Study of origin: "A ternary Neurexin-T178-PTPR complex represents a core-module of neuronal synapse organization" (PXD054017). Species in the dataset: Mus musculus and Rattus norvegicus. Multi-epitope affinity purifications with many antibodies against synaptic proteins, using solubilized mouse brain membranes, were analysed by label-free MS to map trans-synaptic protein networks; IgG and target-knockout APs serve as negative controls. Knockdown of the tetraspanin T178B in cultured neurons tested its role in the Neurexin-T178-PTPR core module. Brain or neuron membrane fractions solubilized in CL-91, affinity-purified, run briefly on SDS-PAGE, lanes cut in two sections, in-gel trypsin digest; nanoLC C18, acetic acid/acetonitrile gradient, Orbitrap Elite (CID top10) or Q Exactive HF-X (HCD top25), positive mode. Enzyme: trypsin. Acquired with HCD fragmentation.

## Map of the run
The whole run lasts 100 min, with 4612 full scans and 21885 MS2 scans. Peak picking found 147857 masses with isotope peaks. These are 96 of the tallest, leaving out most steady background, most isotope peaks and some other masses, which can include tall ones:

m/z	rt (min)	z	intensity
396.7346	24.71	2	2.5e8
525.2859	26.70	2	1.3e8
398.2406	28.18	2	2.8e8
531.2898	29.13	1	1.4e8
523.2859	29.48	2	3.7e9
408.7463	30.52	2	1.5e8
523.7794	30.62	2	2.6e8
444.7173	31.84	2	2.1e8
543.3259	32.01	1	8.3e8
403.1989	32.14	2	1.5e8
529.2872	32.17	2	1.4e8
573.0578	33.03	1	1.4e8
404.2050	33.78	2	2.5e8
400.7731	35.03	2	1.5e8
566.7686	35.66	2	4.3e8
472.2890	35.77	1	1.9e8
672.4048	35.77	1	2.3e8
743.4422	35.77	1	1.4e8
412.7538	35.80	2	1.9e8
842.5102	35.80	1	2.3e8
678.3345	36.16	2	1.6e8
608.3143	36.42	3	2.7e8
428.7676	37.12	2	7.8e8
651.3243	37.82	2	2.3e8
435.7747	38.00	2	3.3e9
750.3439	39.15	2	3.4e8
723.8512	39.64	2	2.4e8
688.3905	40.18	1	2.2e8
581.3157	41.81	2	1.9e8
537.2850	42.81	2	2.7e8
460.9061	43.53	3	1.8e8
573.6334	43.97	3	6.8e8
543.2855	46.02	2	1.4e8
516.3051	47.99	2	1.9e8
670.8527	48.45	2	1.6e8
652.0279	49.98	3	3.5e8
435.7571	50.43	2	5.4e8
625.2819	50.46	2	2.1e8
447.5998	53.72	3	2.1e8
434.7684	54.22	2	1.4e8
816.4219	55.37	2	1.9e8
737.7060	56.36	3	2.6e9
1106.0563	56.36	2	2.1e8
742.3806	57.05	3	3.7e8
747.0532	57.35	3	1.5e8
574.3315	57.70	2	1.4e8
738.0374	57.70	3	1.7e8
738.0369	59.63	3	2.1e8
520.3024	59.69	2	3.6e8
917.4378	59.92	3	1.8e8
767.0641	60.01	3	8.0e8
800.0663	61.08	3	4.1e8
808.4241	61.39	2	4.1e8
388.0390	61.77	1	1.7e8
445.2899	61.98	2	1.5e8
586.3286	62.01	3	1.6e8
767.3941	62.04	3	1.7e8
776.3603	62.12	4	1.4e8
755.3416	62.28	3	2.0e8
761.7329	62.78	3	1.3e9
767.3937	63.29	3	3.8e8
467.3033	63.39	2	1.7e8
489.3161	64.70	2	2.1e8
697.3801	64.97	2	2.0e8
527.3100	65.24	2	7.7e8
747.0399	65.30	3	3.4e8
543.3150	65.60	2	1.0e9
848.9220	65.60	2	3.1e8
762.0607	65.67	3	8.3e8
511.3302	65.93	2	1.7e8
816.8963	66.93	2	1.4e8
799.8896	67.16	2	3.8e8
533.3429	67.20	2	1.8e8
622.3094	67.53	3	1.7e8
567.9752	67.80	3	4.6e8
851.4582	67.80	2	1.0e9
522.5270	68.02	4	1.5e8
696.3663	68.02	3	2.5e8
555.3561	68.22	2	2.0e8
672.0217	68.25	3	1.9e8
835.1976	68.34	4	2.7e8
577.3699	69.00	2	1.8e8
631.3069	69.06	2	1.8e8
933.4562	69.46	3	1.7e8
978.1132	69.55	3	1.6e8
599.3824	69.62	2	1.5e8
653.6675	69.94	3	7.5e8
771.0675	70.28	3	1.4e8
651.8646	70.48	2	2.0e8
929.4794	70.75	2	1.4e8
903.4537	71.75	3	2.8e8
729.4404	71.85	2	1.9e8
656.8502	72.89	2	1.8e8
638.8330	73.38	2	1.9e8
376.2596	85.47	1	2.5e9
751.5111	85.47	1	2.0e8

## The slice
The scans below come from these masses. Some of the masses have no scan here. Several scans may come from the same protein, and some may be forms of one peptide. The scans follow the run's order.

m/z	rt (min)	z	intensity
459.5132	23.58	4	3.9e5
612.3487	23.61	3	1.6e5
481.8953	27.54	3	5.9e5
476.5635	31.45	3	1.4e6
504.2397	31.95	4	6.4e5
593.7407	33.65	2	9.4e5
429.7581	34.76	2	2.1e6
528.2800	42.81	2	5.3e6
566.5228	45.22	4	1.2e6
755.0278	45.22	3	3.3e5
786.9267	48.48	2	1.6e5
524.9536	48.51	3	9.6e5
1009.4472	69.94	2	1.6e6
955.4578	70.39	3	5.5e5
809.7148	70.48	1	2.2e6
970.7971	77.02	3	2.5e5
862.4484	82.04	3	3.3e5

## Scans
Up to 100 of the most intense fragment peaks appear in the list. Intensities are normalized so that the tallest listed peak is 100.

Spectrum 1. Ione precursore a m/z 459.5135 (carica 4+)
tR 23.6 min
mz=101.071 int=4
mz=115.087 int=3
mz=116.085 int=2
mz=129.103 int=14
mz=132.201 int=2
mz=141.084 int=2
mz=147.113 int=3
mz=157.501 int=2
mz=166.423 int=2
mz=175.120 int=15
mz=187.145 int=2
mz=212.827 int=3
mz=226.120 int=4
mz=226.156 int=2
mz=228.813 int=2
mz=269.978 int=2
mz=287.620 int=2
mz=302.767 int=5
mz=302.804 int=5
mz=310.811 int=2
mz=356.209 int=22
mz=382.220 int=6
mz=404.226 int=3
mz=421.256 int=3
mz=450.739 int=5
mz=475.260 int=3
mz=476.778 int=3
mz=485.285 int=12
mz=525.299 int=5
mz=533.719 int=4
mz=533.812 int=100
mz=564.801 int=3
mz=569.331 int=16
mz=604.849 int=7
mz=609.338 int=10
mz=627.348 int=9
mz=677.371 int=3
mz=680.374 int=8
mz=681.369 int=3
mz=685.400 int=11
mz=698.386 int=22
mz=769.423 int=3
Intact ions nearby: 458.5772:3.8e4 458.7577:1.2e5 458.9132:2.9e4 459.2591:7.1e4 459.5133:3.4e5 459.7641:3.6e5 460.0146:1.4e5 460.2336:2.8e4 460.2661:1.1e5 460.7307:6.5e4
Assignment: KPLGSGSAAPQRPIATQR
Confidence in the match: 99%
Annotated peaks: 175.12 y(1), 404.23 y(3), 475.26 y(4), 685.40 y(6), 421.26 y(7)²⁺, 485.29 y(8)²⁺, 533.81 y(9)²⁺, 356.21 y(9)³⁺, 569.33 y(10)²⁺, 604.85 y(11)²⁺, 226.16 b(2), 627.35 b(7), 698.39 b(8), 769.42 b(9), 525.30 y(9)-NH3²⁺, 609.34 b(7)-H2O, 680.37 b(8)-H2O, 226.12 internal-PQ, 382.22 internal-PQR, 101.07 immonium Q

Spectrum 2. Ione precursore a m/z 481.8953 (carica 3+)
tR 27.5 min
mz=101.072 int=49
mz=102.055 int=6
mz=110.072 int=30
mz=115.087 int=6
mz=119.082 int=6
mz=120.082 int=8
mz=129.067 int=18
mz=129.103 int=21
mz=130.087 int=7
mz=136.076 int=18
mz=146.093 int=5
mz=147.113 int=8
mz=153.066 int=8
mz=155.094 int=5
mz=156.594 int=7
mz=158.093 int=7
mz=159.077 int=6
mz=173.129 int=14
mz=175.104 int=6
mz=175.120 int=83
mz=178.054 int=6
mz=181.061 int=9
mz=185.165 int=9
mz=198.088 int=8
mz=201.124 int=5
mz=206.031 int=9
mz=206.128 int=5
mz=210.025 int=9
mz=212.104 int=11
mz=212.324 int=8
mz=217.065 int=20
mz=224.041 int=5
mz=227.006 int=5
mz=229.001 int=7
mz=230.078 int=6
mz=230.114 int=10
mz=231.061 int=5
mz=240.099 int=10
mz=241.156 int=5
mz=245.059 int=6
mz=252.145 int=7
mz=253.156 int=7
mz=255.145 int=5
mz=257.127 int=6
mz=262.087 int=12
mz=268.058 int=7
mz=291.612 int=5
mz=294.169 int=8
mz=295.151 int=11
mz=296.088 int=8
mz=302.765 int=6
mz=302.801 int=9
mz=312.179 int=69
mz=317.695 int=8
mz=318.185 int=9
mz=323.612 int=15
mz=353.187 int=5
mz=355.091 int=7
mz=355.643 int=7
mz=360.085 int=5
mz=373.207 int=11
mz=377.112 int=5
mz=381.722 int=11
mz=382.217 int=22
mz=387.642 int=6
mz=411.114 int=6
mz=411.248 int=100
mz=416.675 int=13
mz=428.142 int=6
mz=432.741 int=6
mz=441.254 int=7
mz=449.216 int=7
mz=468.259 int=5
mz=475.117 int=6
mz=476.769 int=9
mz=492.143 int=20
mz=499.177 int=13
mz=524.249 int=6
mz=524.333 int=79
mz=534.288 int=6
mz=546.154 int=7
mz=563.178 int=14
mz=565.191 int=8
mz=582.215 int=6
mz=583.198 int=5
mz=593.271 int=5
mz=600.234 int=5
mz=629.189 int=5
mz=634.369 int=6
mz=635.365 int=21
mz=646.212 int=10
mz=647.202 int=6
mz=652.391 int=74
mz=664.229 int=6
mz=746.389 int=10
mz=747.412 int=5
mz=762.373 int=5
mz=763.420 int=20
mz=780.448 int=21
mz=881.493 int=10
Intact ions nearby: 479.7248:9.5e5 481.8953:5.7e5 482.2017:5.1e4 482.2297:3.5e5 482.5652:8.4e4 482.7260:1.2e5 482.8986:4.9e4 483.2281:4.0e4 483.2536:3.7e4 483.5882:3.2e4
Assignment: M(+15.99)NDDATQQLVHR
Confidence in the match: 99%
Annotated peaks: 175.12 y(1), 312.18 y(2), 156.59 y(2)²⁺, 411.25 y(3), 206.13 y(3)²⁺, 524.33 y(4), 652.39 y(5), 780.45 y(6), 881.49 y(7), 441.25 y(7)²⁺, 476.77 y(8)²⁺, 534.29 y(9)²⁺, 262.09 b(2), 377.11 b(3), 492.14 b(4), 563.18 b(5), 664.23 b(6), 158.09 y(1)-NH3, 294.17 y(2)-H2O, 295.15 y(2)-NH3, 635.37 y(5)-NH3, 318.19 y(5)-NH3²⁺, 763.42 y(6)-NH3, 382.22 y(6)-NH3²⁺, 432.74 y(7)-NH3²⁺, 468.26 y(8)-NH3²⁺, 198.09 b(2)-CH4SO, 245.06 b(2)-NH3, 360.09 b(3)-NH3, 428.14 b(4)-CH4SO, 475.12 b(4)-NH3, 499.18 b(5)-CH4SO, 546.15 b(5)-NH3, 646.21 b(6)-H2O, 647.20 b(6)-NH3, 212.10 internal-TQ-H2O, 230.08 internal-ND, 230.11 internal-TQ, 231.06 internal-DD, 257.13 internal-QQ, 101.07 immonium Q, 110.07 immonium H

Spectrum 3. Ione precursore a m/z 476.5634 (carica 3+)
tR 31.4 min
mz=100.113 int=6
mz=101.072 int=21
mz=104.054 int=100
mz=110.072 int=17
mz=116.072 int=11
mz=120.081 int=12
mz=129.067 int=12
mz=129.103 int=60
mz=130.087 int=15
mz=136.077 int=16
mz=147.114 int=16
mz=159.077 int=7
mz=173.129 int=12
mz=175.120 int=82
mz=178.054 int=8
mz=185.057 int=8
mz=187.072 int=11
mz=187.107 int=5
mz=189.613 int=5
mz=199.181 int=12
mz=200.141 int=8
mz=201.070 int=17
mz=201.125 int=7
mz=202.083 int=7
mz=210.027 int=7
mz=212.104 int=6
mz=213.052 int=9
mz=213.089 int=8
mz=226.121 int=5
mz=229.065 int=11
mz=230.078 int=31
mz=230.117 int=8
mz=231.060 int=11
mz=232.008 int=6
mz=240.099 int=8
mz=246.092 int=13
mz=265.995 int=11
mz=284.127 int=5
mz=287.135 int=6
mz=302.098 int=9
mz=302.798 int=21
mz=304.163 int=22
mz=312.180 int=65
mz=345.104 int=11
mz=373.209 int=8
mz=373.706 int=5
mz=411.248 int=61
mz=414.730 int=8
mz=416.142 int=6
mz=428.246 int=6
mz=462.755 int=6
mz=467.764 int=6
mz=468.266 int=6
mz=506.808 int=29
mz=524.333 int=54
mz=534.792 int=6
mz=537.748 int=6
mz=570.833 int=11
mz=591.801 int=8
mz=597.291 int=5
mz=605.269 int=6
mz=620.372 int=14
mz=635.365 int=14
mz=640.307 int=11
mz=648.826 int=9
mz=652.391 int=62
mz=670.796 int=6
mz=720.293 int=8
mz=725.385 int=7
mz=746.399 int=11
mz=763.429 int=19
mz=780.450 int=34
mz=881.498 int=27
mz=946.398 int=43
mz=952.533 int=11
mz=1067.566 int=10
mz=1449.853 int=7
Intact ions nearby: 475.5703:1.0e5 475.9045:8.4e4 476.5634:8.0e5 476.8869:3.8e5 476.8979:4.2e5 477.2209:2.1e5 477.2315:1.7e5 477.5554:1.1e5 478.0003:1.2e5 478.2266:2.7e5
Against scan 2, the neutral mass is about 16.00 Da lighter. Shared peaks include that scan's y(1), y(2), y(3), y(4), y(5), y(6) and y(7). Moved by the same mass: scan 2's b(2) to 246.09.
Assignment: MNDDATQQLVHR
Confidence in the match: 99%
Annotated peaks: 175.12 y(1), 312.18 y(2), 411.25 y(3), 524.33 y(4), 652.39 y(5), 780.45 y(6), 881.50 y(7), 952.53 y(8), 1067.57 y(9), 591.80 y(10)²⁺, 648.83 y(11)²⁺, 246.09 b(2), 635.37 y(5)-NH3, 763.43 y(6)-NH3, 467.76 y(8)-H2O²⁺, 640.31 y(11)-NH3²⁺, 229.07 b(2)-NH3, 159.08 internal-DA-CO, 187.07 internal-DA, 202.08 internal-ND-CO, 212.10 internal-TQ-H2O, 230.08 internal-ND, 230.12 internal-TQ, 231.06 internal-DD, 302.10 internal-DDA, 345.10 internal-NDD, 416.14 internal-NDDA, 101.07 immonium Q, 104.05 immonium M, 110.07 immonium H, 468.27 y(8)-H2O²⁺+i

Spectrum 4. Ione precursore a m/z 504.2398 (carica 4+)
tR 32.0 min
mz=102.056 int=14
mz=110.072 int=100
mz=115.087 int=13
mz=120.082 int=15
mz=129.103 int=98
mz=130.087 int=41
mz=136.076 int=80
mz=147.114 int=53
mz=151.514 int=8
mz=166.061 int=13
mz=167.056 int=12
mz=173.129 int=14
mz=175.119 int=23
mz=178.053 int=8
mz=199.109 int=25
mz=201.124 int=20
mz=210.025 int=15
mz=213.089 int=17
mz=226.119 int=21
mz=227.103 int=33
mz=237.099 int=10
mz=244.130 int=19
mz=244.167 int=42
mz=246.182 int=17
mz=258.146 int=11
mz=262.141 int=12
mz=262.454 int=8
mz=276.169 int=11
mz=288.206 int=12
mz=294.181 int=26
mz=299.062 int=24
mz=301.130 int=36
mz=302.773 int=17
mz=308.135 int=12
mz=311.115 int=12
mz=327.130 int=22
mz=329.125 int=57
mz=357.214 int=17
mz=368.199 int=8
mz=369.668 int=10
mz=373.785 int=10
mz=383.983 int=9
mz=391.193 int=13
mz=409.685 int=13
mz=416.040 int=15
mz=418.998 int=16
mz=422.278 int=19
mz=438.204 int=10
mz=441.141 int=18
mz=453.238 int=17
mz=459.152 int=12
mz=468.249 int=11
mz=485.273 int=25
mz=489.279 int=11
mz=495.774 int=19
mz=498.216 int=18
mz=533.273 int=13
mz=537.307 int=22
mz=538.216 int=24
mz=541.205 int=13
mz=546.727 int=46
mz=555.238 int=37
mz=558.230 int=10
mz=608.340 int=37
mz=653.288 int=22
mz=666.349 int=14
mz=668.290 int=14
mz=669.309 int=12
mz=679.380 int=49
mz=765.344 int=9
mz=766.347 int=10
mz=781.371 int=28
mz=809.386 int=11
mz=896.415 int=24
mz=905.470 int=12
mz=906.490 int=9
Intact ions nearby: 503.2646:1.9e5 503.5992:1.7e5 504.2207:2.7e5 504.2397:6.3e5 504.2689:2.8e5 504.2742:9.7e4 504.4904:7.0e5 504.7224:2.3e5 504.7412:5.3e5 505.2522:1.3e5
Assignment: (+27.99)-YHPDKNPDNPEAADKFK
Confidence in the match: 85%
Other possibilities: other (prob. 15%)
Annotated peaks: 147.11 y(1), 294.18 y(2), 422.28 y(3), 537.31 y(4), 608.34 y(5), 679.38 y(6), 905.47 y(8), 453.24 y(8)²⁺, 329.13 b(2), 541.21 b(4), 669.31 b(5), 498.22 b(8)²⁺, 555.24 b(9)²⁺, 668.29 b(11)²⁺, 129.10 y(1)-H2O, 130.09 y(1)-NH3, 311.12 b(2)-H2O, 765.34 b(6)-H2O, 546.73 b(9)-NH3²⁺, 301.13 a(2), 199.11 internal-PE-CO, 213.09 internal-PD, 227.10 internal-PE, 244.13 internal-DK, 327.13 internal-NPD, 102.06 immonium E, 110.07 immonium H, 120.08 immonium F, 136.08 immonium Y

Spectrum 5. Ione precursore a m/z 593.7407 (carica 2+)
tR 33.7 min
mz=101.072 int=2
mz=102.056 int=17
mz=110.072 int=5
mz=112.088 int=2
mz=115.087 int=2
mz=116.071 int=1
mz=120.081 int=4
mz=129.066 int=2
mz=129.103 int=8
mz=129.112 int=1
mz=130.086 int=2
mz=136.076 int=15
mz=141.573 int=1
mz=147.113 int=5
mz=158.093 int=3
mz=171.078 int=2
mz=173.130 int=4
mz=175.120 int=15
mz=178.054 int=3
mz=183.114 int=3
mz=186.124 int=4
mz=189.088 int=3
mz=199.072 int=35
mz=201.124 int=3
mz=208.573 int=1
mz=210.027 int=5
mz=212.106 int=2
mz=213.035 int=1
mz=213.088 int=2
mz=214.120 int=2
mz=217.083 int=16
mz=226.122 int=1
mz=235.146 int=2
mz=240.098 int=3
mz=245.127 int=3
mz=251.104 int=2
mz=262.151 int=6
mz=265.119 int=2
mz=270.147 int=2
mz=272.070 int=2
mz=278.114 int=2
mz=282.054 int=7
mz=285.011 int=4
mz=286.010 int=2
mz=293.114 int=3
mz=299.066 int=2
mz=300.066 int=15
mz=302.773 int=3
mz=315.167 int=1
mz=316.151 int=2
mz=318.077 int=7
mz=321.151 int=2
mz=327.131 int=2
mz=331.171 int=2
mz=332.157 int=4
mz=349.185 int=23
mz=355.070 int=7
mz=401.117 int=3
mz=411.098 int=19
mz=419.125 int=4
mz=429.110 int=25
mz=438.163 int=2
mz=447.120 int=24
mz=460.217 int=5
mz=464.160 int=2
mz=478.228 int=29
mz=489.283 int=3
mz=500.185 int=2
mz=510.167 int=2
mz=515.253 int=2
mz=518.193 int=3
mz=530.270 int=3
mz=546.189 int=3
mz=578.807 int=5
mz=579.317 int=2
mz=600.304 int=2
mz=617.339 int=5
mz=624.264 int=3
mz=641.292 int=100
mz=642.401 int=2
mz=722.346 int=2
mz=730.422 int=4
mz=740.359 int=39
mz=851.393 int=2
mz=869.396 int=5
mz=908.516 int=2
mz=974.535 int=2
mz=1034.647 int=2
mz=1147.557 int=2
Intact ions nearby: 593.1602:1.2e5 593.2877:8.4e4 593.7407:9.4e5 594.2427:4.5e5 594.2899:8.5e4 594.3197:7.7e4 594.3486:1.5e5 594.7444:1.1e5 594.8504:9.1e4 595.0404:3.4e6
Assignment: C(+39.99)SSEVYESSR
Confidence in the match: 75%
Other possibilities: other (prob. 25%)
Annotated peaks: 175.12 y(1), 262.15 y(2), 349.19 y(3), 478.23 y(4), 641.29 y(5), 321.15 y(5)²⁺, 740.36 y(6), 869.40 y(7), 318.08 b(3), 447.12 b(4), 546.19 b(5), 158.09 y(1)-NH3, 245.13 y(2)-NH3, 331.17 y(3)-H2O, 332.16 y(3)-NH3, 460.22 y(4)-H2O, 624.26 y(5)-NH3, 722.35 y(6)-H2O, 851.39 y(7)-H2O, 213.04 b(2)-H2O, 300.07 b(3)-H2O, 429.11 b(4)-H2O, 419.13 a(4), 518.19 a(5), 189.09 internal-SE-CO, 199.07 internal-SE-H2O, 217.08 internal-SE, 265.12 internal-YE-CO, 293.11 internal-YE, 316.15 internal-SEV, 102.06 immonium E, 112.09 immonium R-NH3, 129.11 immonium R, 136.08 immonium Y

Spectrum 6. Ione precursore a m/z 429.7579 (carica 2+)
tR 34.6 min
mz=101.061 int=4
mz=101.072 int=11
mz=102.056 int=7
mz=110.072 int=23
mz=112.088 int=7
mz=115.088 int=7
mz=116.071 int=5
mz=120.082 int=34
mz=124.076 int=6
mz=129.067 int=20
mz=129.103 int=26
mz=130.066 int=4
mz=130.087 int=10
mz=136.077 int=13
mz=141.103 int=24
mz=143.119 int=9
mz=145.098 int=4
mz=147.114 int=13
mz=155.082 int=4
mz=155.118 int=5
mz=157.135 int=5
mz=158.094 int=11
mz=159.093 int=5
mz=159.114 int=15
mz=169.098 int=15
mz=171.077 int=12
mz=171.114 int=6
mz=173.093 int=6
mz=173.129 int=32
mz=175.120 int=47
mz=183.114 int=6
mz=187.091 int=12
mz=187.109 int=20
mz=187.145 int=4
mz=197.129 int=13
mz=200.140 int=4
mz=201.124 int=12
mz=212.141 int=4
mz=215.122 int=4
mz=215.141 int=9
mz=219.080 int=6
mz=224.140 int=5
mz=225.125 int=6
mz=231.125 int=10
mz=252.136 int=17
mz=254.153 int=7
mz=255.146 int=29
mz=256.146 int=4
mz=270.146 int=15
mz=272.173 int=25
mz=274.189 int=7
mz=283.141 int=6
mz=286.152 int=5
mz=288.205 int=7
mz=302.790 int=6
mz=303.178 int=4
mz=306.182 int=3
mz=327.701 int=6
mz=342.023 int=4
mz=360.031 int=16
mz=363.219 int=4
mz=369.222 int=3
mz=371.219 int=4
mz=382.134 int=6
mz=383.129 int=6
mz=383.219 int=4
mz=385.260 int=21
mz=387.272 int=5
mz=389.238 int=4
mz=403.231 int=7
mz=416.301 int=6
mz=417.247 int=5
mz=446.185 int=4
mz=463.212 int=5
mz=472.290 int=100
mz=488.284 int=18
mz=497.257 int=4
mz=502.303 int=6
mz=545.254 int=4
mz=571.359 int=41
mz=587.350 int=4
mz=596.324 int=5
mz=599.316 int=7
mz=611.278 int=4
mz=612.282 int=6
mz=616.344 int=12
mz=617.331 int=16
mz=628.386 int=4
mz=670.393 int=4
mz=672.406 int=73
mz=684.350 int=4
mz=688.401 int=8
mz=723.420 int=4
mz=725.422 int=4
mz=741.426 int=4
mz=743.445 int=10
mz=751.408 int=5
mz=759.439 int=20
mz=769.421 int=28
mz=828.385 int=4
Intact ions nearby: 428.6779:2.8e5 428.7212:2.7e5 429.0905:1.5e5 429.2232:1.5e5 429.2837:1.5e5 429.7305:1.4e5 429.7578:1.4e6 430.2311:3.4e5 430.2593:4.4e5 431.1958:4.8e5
Assignment: VSTVSLPR
Confidence in the match: 99%
Annotated peaks: 175.12 y(1), 272.17 y(2), 385.26 y(3), 472.29 y(4), 571.36 y(5), 672.41 y(6), 759.44 y(7), 187.11 b(2), 158.09 y(1)-NH3, 255.15 y(2)-NH3, 327.70 y(6)-H2O²⁺, 741.43 y(7)-H2O, 371.22 y(7)-H2O²⁺, 169.10 b(2)-H2O, 270.15 b(3)-H2O, 159.11 a(2), 112.09 immonium R-NH3

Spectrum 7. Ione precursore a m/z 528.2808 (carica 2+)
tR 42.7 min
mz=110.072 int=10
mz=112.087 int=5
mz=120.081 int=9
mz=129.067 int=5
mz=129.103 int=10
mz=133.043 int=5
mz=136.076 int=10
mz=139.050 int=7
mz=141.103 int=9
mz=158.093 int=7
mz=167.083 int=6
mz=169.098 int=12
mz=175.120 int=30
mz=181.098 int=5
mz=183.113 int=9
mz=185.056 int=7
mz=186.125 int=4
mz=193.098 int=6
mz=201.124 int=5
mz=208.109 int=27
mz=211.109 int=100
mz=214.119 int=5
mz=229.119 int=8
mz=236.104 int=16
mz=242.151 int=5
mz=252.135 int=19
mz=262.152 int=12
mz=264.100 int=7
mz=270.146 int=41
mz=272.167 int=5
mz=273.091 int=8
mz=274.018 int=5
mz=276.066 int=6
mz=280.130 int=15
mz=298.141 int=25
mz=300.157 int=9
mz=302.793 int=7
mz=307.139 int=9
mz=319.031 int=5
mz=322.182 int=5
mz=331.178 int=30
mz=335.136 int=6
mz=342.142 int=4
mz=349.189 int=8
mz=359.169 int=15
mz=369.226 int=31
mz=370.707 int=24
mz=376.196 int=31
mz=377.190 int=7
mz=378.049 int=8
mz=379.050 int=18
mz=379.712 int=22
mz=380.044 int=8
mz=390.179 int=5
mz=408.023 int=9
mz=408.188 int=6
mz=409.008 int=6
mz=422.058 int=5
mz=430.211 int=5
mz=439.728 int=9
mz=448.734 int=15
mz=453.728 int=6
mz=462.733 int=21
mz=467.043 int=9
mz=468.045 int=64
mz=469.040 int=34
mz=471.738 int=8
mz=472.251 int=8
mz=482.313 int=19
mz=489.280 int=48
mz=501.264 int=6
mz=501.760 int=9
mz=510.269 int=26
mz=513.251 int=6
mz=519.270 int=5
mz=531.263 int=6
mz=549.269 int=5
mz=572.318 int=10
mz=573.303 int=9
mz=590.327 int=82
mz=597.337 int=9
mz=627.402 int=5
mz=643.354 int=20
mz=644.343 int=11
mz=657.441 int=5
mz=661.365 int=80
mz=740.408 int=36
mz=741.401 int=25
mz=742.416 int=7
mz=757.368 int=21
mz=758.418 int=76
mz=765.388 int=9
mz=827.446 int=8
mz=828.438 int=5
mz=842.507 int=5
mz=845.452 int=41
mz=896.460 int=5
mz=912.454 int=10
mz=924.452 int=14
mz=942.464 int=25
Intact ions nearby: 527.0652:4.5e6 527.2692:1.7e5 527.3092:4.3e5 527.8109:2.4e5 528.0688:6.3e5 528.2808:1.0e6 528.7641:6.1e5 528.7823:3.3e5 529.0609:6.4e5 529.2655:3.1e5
Assignment: LN(-17.03)SPATLNSR
Confidence in the match: 75%
Other possibilities: other (prob. 25%)
Annotated peaks: 175.12 y(1), 262.15 y(2), 376.20 y(3), 489.28 y(4), 590.33 y(5), 661.37 y(6), 758.42 y(7), 379.71 y(7)²⁺, 845.45 y(8), 942.46 y(9), 471.74 y(9)²⁺, 211.11 b(2), 298.14 b(3), 158.09 y(1)-NH3, 359.17 y(3)-NH3, 472.25 y(4)-NH3, 572.32 y(5)-H2O, 573.30 y(5)-NH3, 643.35 y(6)-H2O, 644.34 y(6)-NH3, 322.18 y(6)-H2O²⁺, 740.41 y(7)-H2O, 370.71 y(7)-H2O²⁺, 827.45 y(8)-H2O, 924.45 y(9)-H2O, 462.73 y(9)-H2O²⁺, 193.10 b(2)-H2O, 280.13 b(3)-H2O, 549.27 b(6)-H2O, 183.11 a(2), 270.15 a(3), 519.27 prec-H2O²⁺, 141.10 internal-PA-CO, 169.10 internal-PA, 185.06 internal-N(-17.03)S, 112.09 immonium R-NH3

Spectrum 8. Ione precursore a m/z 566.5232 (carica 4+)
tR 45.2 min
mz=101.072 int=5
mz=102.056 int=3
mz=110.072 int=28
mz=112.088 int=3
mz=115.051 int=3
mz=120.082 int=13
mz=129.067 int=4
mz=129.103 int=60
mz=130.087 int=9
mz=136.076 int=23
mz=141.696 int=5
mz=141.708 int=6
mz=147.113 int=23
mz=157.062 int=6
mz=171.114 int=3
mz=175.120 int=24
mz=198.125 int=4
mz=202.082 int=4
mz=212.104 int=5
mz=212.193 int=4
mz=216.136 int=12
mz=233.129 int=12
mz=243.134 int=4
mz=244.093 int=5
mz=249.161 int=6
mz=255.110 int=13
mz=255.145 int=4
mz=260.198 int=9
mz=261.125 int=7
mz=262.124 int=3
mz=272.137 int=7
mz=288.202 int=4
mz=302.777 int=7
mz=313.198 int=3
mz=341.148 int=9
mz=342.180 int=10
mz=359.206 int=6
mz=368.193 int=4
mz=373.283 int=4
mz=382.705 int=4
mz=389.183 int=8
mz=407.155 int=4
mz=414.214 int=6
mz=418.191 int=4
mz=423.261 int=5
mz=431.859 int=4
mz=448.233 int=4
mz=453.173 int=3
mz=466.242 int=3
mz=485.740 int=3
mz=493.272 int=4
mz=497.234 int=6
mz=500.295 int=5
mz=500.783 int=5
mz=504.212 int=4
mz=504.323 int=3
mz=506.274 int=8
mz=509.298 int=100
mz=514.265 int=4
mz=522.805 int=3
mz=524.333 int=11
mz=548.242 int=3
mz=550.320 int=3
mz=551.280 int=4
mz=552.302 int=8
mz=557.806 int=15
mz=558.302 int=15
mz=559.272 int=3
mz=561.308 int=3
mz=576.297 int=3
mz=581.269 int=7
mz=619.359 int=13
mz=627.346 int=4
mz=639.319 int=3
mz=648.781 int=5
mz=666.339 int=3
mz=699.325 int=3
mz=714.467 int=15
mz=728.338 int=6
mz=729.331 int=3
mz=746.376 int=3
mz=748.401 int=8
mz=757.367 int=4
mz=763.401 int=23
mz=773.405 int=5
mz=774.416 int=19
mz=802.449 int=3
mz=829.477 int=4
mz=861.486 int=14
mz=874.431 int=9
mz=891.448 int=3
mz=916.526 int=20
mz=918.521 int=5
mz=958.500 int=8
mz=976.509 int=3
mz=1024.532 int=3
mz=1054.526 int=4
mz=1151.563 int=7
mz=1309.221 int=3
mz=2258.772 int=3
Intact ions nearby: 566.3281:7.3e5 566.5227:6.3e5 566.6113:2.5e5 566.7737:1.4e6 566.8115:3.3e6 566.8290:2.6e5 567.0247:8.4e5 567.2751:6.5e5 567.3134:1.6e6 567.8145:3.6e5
Assignment: NSC(+57.02)SLHYIHPYQPNEYLK
Confidence in the match: 99%
Annotated peaks: 147.11 y(1), 260.20 y(2), 423.26 y(3), 552.30 y(4), 666.34 y(5), 763.40 y(6), 891.45 y(7), 1054.53 y(8), 1151.56 y(9), 576.30 y(9)²⁺, 202.08 b(2), 129.10 y(1)-H2O, 130.09 y(1)-NH3, 746.38 y(6)-NH3, 874.43 y(7)-NH3, 341.15 b(6)-H2O²⁺, 548.24 b(9)-NH3²⁺, 389.18 internal-PYQ, 407.16 internal-NEY, 414.21 internal-LHY, 504.21 internal-PNEY, 101.07 immonium Q, 102.06 immonium E, 110.07 immonium H, 136.08 immonium Y
Another precursor seems to contribute: DRIEIFPSR/2 at m/z 566.81, with 175.12 y(1), 272.14 b(2), 359.21 y(3), 506.27 y(4), 514.27 b(4), 619.36 y(5), 627.35 b(5), 748.40 y(6), 774.42 b(6), 861.49 y(7), 958.50 b(8)

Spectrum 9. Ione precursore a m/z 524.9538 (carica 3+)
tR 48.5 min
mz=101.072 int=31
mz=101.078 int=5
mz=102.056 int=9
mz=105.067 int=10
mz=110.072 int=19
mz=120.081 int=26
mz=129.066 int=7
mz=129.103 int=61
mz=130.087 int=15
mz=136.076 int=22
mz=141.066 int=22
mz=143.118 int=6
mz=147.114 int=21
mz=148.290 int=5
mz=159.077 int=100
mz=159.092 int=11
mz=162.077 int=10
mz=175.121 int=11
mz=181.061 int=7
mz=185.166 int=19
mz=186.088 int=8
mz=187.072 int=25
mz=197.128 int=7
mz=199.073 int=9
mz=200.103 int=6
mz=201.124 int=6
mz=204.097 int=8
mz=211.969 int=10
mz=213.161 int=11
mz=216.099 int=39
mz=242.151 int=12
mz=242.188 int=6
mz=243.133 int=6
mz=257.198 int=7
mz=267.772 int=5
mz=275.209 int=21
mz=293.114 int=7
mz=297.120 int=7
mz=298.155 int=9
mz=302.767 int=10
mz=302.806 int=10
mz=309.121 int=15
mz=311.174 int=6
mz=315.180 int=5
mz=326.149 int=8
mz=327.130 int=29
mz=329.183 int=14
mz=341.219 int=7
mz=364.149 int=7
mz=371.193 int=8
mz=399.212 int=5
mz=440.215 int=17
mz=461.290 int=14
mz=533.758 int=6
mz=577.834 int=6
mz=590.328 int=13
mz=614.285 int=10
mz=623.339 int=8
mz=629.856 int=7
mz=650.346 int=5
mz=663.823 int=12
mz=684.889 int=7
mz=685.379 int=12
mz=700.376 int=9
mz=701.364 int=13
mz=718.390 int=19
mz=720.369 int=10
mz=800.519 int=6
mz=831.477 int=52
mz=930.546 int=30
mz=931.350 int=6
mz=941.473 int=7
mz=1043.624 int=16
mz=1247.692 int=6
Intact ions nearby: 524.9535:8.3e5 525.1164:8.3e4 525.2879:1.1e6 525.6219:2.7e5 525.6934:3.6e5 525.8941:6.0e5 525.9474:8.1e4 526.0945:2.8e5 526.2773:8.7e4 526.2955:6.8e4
Assignment: DAQSQLVLQEWKK
Confidence in the match: 99%
Annotated peaks: 147.11 y(1), 275.21 y(2), 461.29 y(3), 590.33 y(4), 718.39 y(5), 831.48 y(6), 930.55 y(7), 1043.62 y(8), 187.07 b(2), 129.10 y(1)-H2O, 130.09 y(1)-NH3, 257.20 y(2)-H2O, 700.38 y(5)-H2O, 701.36 y(5)-NH3, 577.83 y(9)-NH3²⁺, 684.89 y(11)-H2O²⁺, 685.38 y(11)-NH3²⁺, 297.12 b(3)-H2O, 159.08 a(2), 311.17 internal-SQL-H2O, 329.18 internal-SQL, 341.22 internal-QLV, 371.19 internal-LQE, 101.07 immonium Q, 102.06 immonium E, 159.09 immonium W

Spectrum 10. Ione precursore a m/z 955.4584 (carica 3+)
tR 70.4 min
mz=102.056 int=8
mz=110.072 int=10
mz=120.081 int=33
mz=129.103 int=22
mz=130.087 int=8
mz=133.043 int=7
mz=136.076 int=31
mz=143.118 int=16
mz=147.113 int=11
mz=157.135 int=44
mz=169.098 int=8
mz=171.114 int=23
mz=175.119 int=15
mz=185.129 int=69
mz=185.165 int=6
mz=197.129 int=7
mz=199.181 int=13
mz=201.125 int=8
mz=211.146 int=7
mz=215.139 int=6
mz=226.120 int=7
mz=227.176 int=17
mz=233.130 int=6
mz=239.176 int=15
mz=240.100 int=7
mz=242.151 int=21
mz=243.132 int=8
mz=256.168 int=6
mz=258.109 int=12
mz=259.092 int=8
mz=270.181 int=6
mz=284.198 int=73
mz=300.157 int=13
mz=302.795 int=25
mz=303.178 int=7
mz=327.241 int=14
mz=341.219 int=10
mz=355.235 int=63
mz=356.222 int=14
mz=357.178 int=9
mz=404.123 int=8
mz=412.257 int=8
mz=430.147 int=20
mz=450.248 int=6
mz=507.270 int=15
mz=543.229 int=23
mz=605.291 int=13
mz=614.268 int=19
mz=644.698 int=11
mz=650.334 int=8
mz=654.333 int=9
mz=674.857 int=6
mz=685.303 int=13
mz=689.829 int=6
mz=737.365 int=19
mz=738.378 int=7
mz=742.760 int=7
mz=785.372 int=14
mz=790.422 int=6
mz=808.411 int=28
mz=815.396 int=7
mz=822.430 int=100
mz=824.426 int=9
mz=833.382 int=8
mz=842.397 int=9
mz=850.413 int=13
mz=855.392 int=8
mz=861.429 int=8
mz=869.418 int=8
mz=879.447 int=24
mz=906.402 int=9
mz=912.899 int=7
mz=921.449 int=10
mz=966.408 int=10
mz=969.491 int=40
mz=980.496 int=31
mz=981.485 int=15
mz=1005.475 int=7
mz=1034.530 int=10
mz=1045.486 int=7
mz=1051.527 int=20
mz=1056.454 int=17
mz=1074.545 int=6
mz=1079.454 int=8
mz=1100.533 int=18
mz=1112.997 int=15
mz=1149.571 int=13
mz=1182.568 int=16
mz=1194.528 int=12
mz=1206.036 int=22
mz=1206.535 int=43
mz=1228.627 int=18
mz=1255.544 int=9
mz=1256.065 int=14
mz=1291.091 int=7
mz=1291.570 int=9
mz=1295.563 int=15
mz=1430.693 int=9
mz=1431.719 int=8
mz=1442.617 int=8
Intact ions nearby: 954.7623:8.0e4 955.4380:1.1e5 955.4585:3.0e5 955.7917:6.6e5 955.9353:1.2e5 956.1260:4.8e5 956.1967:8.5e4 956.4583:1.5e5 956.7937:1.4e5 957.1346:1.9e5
Assignment: ALVAVGEIC(+57.02)QDYDSDKMFPAFGFGAR
Confidence in the match: 99%
Annotated peaks: 175.12 y(1), 303.18 y(3), 450.25 y(4), 507.27 y(5), 654.33 y(6), 822.43 y(8), 969.49 y(9), 1100.53 y(10), 1228.63 y(11), 1430.69 y(13), 1056.45 y(18)²⁺, 1113.00 y(19)²⁺, 1206.04 y(21)²⁺, 1291.09 y(23)²⁺, 185.13 b(2), 284.20 b(3), 355.24 b(4), 157.14 a(2), 327.24 a(4), 270.18 internal-VAV, 300.16 internal-GEI, 357.18 internal-AVGE, 404.12 internal-C(+57.02)QD, 102.06 immonium E, 120.08 immonium F, 133.04 immonium C(cam), 136.08 immonium Y, 1206.54 y(21)²⁺+i

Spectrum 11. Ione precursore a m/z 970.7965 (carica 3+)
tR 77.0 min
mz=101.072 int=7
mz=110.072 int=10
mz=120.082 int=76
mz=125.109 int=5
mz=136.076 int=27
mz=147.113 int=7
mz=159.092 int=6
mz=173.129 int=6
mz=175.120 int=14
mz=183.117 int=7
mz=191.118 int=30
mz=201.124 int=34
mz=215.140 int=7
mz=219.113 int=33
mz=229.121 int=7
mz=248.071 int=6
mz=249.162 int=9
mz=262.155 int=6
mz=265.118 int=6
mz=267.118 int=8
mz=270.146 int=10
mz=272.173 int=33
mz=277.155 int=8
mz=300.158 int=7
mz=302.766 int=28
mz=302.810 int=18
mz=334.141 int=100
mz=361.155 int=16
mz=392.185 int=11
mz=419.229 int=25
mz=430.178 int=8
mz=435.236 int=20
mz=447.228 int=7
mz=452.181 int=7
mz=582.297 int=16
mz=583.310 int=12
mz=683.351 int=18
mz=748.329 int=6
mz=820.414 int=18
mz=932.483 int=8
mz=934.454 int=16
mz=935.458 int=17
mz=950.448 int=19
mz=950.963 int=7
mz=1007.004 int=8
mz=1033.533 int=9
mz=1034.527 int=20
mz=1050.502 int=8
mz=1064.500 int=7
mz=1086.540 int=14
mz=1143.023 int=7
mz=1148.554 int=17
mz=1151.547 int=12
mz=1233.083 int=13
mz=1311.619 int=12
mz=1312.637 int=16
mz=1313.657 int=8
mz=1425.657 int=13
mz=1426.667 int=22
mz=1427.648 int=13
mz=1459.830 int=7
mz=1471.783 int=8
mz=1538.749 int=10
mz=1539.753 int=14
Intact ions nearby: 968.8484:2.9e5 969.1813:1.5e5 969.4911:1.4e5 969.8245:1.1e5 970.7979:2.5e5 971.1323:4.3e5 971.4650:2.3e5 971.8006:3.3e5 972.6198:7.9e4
Assignment: FADIYMASLSC(+57.02)LLNYDVNHTFYPR
Confidence in the match: 99%
Annotated peaks: 175.12 y(1), 272.17 y(2), 435.24 y(3), 582.30 y(4), 683.35 y(5), 820.41 y(6), 934.45 y(7), 1033.53 y(8), 1148.55 y(9), 1311.62 y(10), 1425.66 y(11), 1538.75 y(12), 219.11 b(2), 334.14 b(3), 447.23 b(4), 191.12 a(2), 419.23 a(4), 173.13 internal-SL-CO, 201.12 internal-SL, 229.12 internal-DI, 248.07 internal-SC(+57.02), 249.16 internal-IY-CO, 277.16 internal-IY, 300.16 internal-ADI, 361.16 internal-LSC(+57.02), 392.19 internal-DIY, 110.07 immonium H, 120.08 immonium F, 136.08 immonium Y, 935.46 y(7)+i, 1539.75 y(12)+i

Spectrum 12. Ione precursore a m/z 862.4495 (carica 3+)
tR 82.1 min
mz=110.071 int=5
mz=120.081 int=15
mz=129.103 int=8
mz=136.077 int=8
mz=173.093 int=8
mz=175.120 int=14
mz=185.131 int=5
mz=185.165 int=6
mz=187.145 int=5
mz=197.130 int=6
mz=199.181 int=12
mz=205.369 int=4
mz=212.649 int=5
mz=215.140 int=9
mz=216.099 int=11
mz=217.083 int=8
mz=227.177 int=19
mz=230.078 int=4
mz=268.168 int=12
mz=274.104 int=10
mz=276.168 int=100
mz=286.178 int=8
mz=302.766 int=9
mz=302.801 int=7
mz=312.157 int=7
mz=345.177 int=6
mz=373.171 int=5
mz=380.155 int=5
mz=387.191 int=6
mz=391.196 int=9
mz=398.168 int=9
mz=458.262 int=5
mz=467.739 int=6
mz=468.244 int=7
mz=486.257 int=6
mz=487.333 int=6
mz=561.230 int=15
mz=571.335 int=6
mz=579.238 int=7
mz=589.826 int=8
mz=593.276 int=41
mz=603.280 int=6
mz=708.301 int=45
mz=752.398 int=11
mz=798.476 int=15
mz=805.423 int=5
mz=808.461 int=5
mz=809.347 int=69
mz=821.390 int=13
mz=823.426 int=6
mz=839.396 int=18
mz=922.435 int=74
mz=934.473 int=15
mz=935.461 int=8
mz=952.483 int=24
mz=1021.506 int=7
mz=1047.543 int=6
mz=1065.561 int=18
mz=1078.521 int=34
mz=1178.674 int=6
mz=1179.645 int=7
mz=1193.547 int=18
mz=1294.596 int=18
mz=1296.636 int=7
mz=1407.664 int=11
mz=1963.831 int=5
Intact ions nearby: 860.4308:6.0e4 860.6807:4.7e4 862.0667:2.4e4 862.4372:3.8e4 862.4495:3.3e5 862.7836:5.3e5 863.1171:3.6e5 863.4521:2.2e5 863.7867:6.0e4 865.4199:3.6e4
Assignment: EASQYFILLILTDGVITDMADTR
Confidence in the match: 99%
Annotated peaks: 175.12 y(1), 276.17 y(2), 391.20 y(3), 593.28 y(5), 708.30 y(6), 809.35 y(7), 922.44 y(8), 1021.51 y(9), 1078.52 y(10), 1193.55 y(11), 1294.60 y(12), 1407.66 y(13), 579.24 b(5), 839.40 b(7), 952.48 b(8), 1065.56 b(9), 398.17 b(4)-H2O, 561.23 b(5)-H2O, 821.39 b(7)-H2O, 934.47 b(8)-H2O, 935.46 b(8)-NH3, 1047.54 b(9)-H2O, 173.09 a(2), 187.15 internal-LT-CO, 197.13 internal-LT-H2O, 199.18 internal-IL-CO, 215.14 internal-LT, 216.10 internal-SQ, 217.08 internal-TD, 227.18 internal-IL, 274.10 internal-TDG, 373.17 internal-TDGV, 387.19 internal-LTDG, 487.33 internal-FILL, 120.08 immonium F, 136.08 immonium Y

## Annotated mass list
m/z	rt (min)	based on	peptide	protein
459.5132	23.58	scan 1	KPLGSGSAAPQRPIATQR	Mapre1
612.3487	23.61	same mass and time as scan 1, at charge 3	KPLGSGSAAPQRPIATQR	Mapre1
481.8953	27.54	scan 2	M(+15.99)NDDATQQLVHR	Cpne4
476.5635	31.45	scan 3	MNDDATQQLVHR	Cpne4
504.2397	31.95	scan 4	(+27.99)-YHPDKNPDNPEAADKFK	Dnajc5
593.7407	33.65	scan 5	C(+39.99)SSEVYESSR (uncertain)	Cpne4, if the peptide is right
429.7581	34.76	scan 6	VSTVSLPR	Try3 (or a close relative)
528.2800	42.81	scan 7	LN(-17.03)SPATLNSR (uncertain)	Try3, if the peptide is right
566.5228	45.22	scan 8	NSC(+57.02)SLHYIHPYQPNEYLK	Cpne4
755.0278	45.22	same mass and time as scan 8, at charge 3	NSC(+57.02)SLHYIHPYQPNEYLK	Cpne4
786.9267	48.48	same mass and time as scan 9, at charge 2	DAQSQLVLQEWKK	Nt5dc3
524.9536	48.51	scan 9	DAQSQLVLQEWKK	Nt5dc3
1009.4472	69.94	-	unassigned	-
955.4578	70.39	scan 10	ALVAVGEIC(+57.02)QDYDSDKMFPAFGFGAR	Cpne4
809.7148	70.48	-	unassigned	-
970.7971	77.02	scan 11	FADIYMASLSC(+57.02)LLNYDVNHTFYPR	Nt5dc3
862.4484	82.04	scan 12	EASQYFILLILTDGVITDMADTR	Cpne4

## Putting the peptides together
- Scans 2, 3, 8, 10 and 12: 4 peptides of Copine-4 (Cpne4, Q8BLR2, Mus musculus). These scans cover residues 184-195, 323-366 and 432-454 of its 557 residues. Scan 5 may belong here too.
- Scans 9 and 11: 2 peptides of 5'-nucleotidase domain containing 3 (Nt5dc3, D3ZAI6, Rattus norvegicus). These scans cover residues 445-457 and 494-517 of its 546 residues.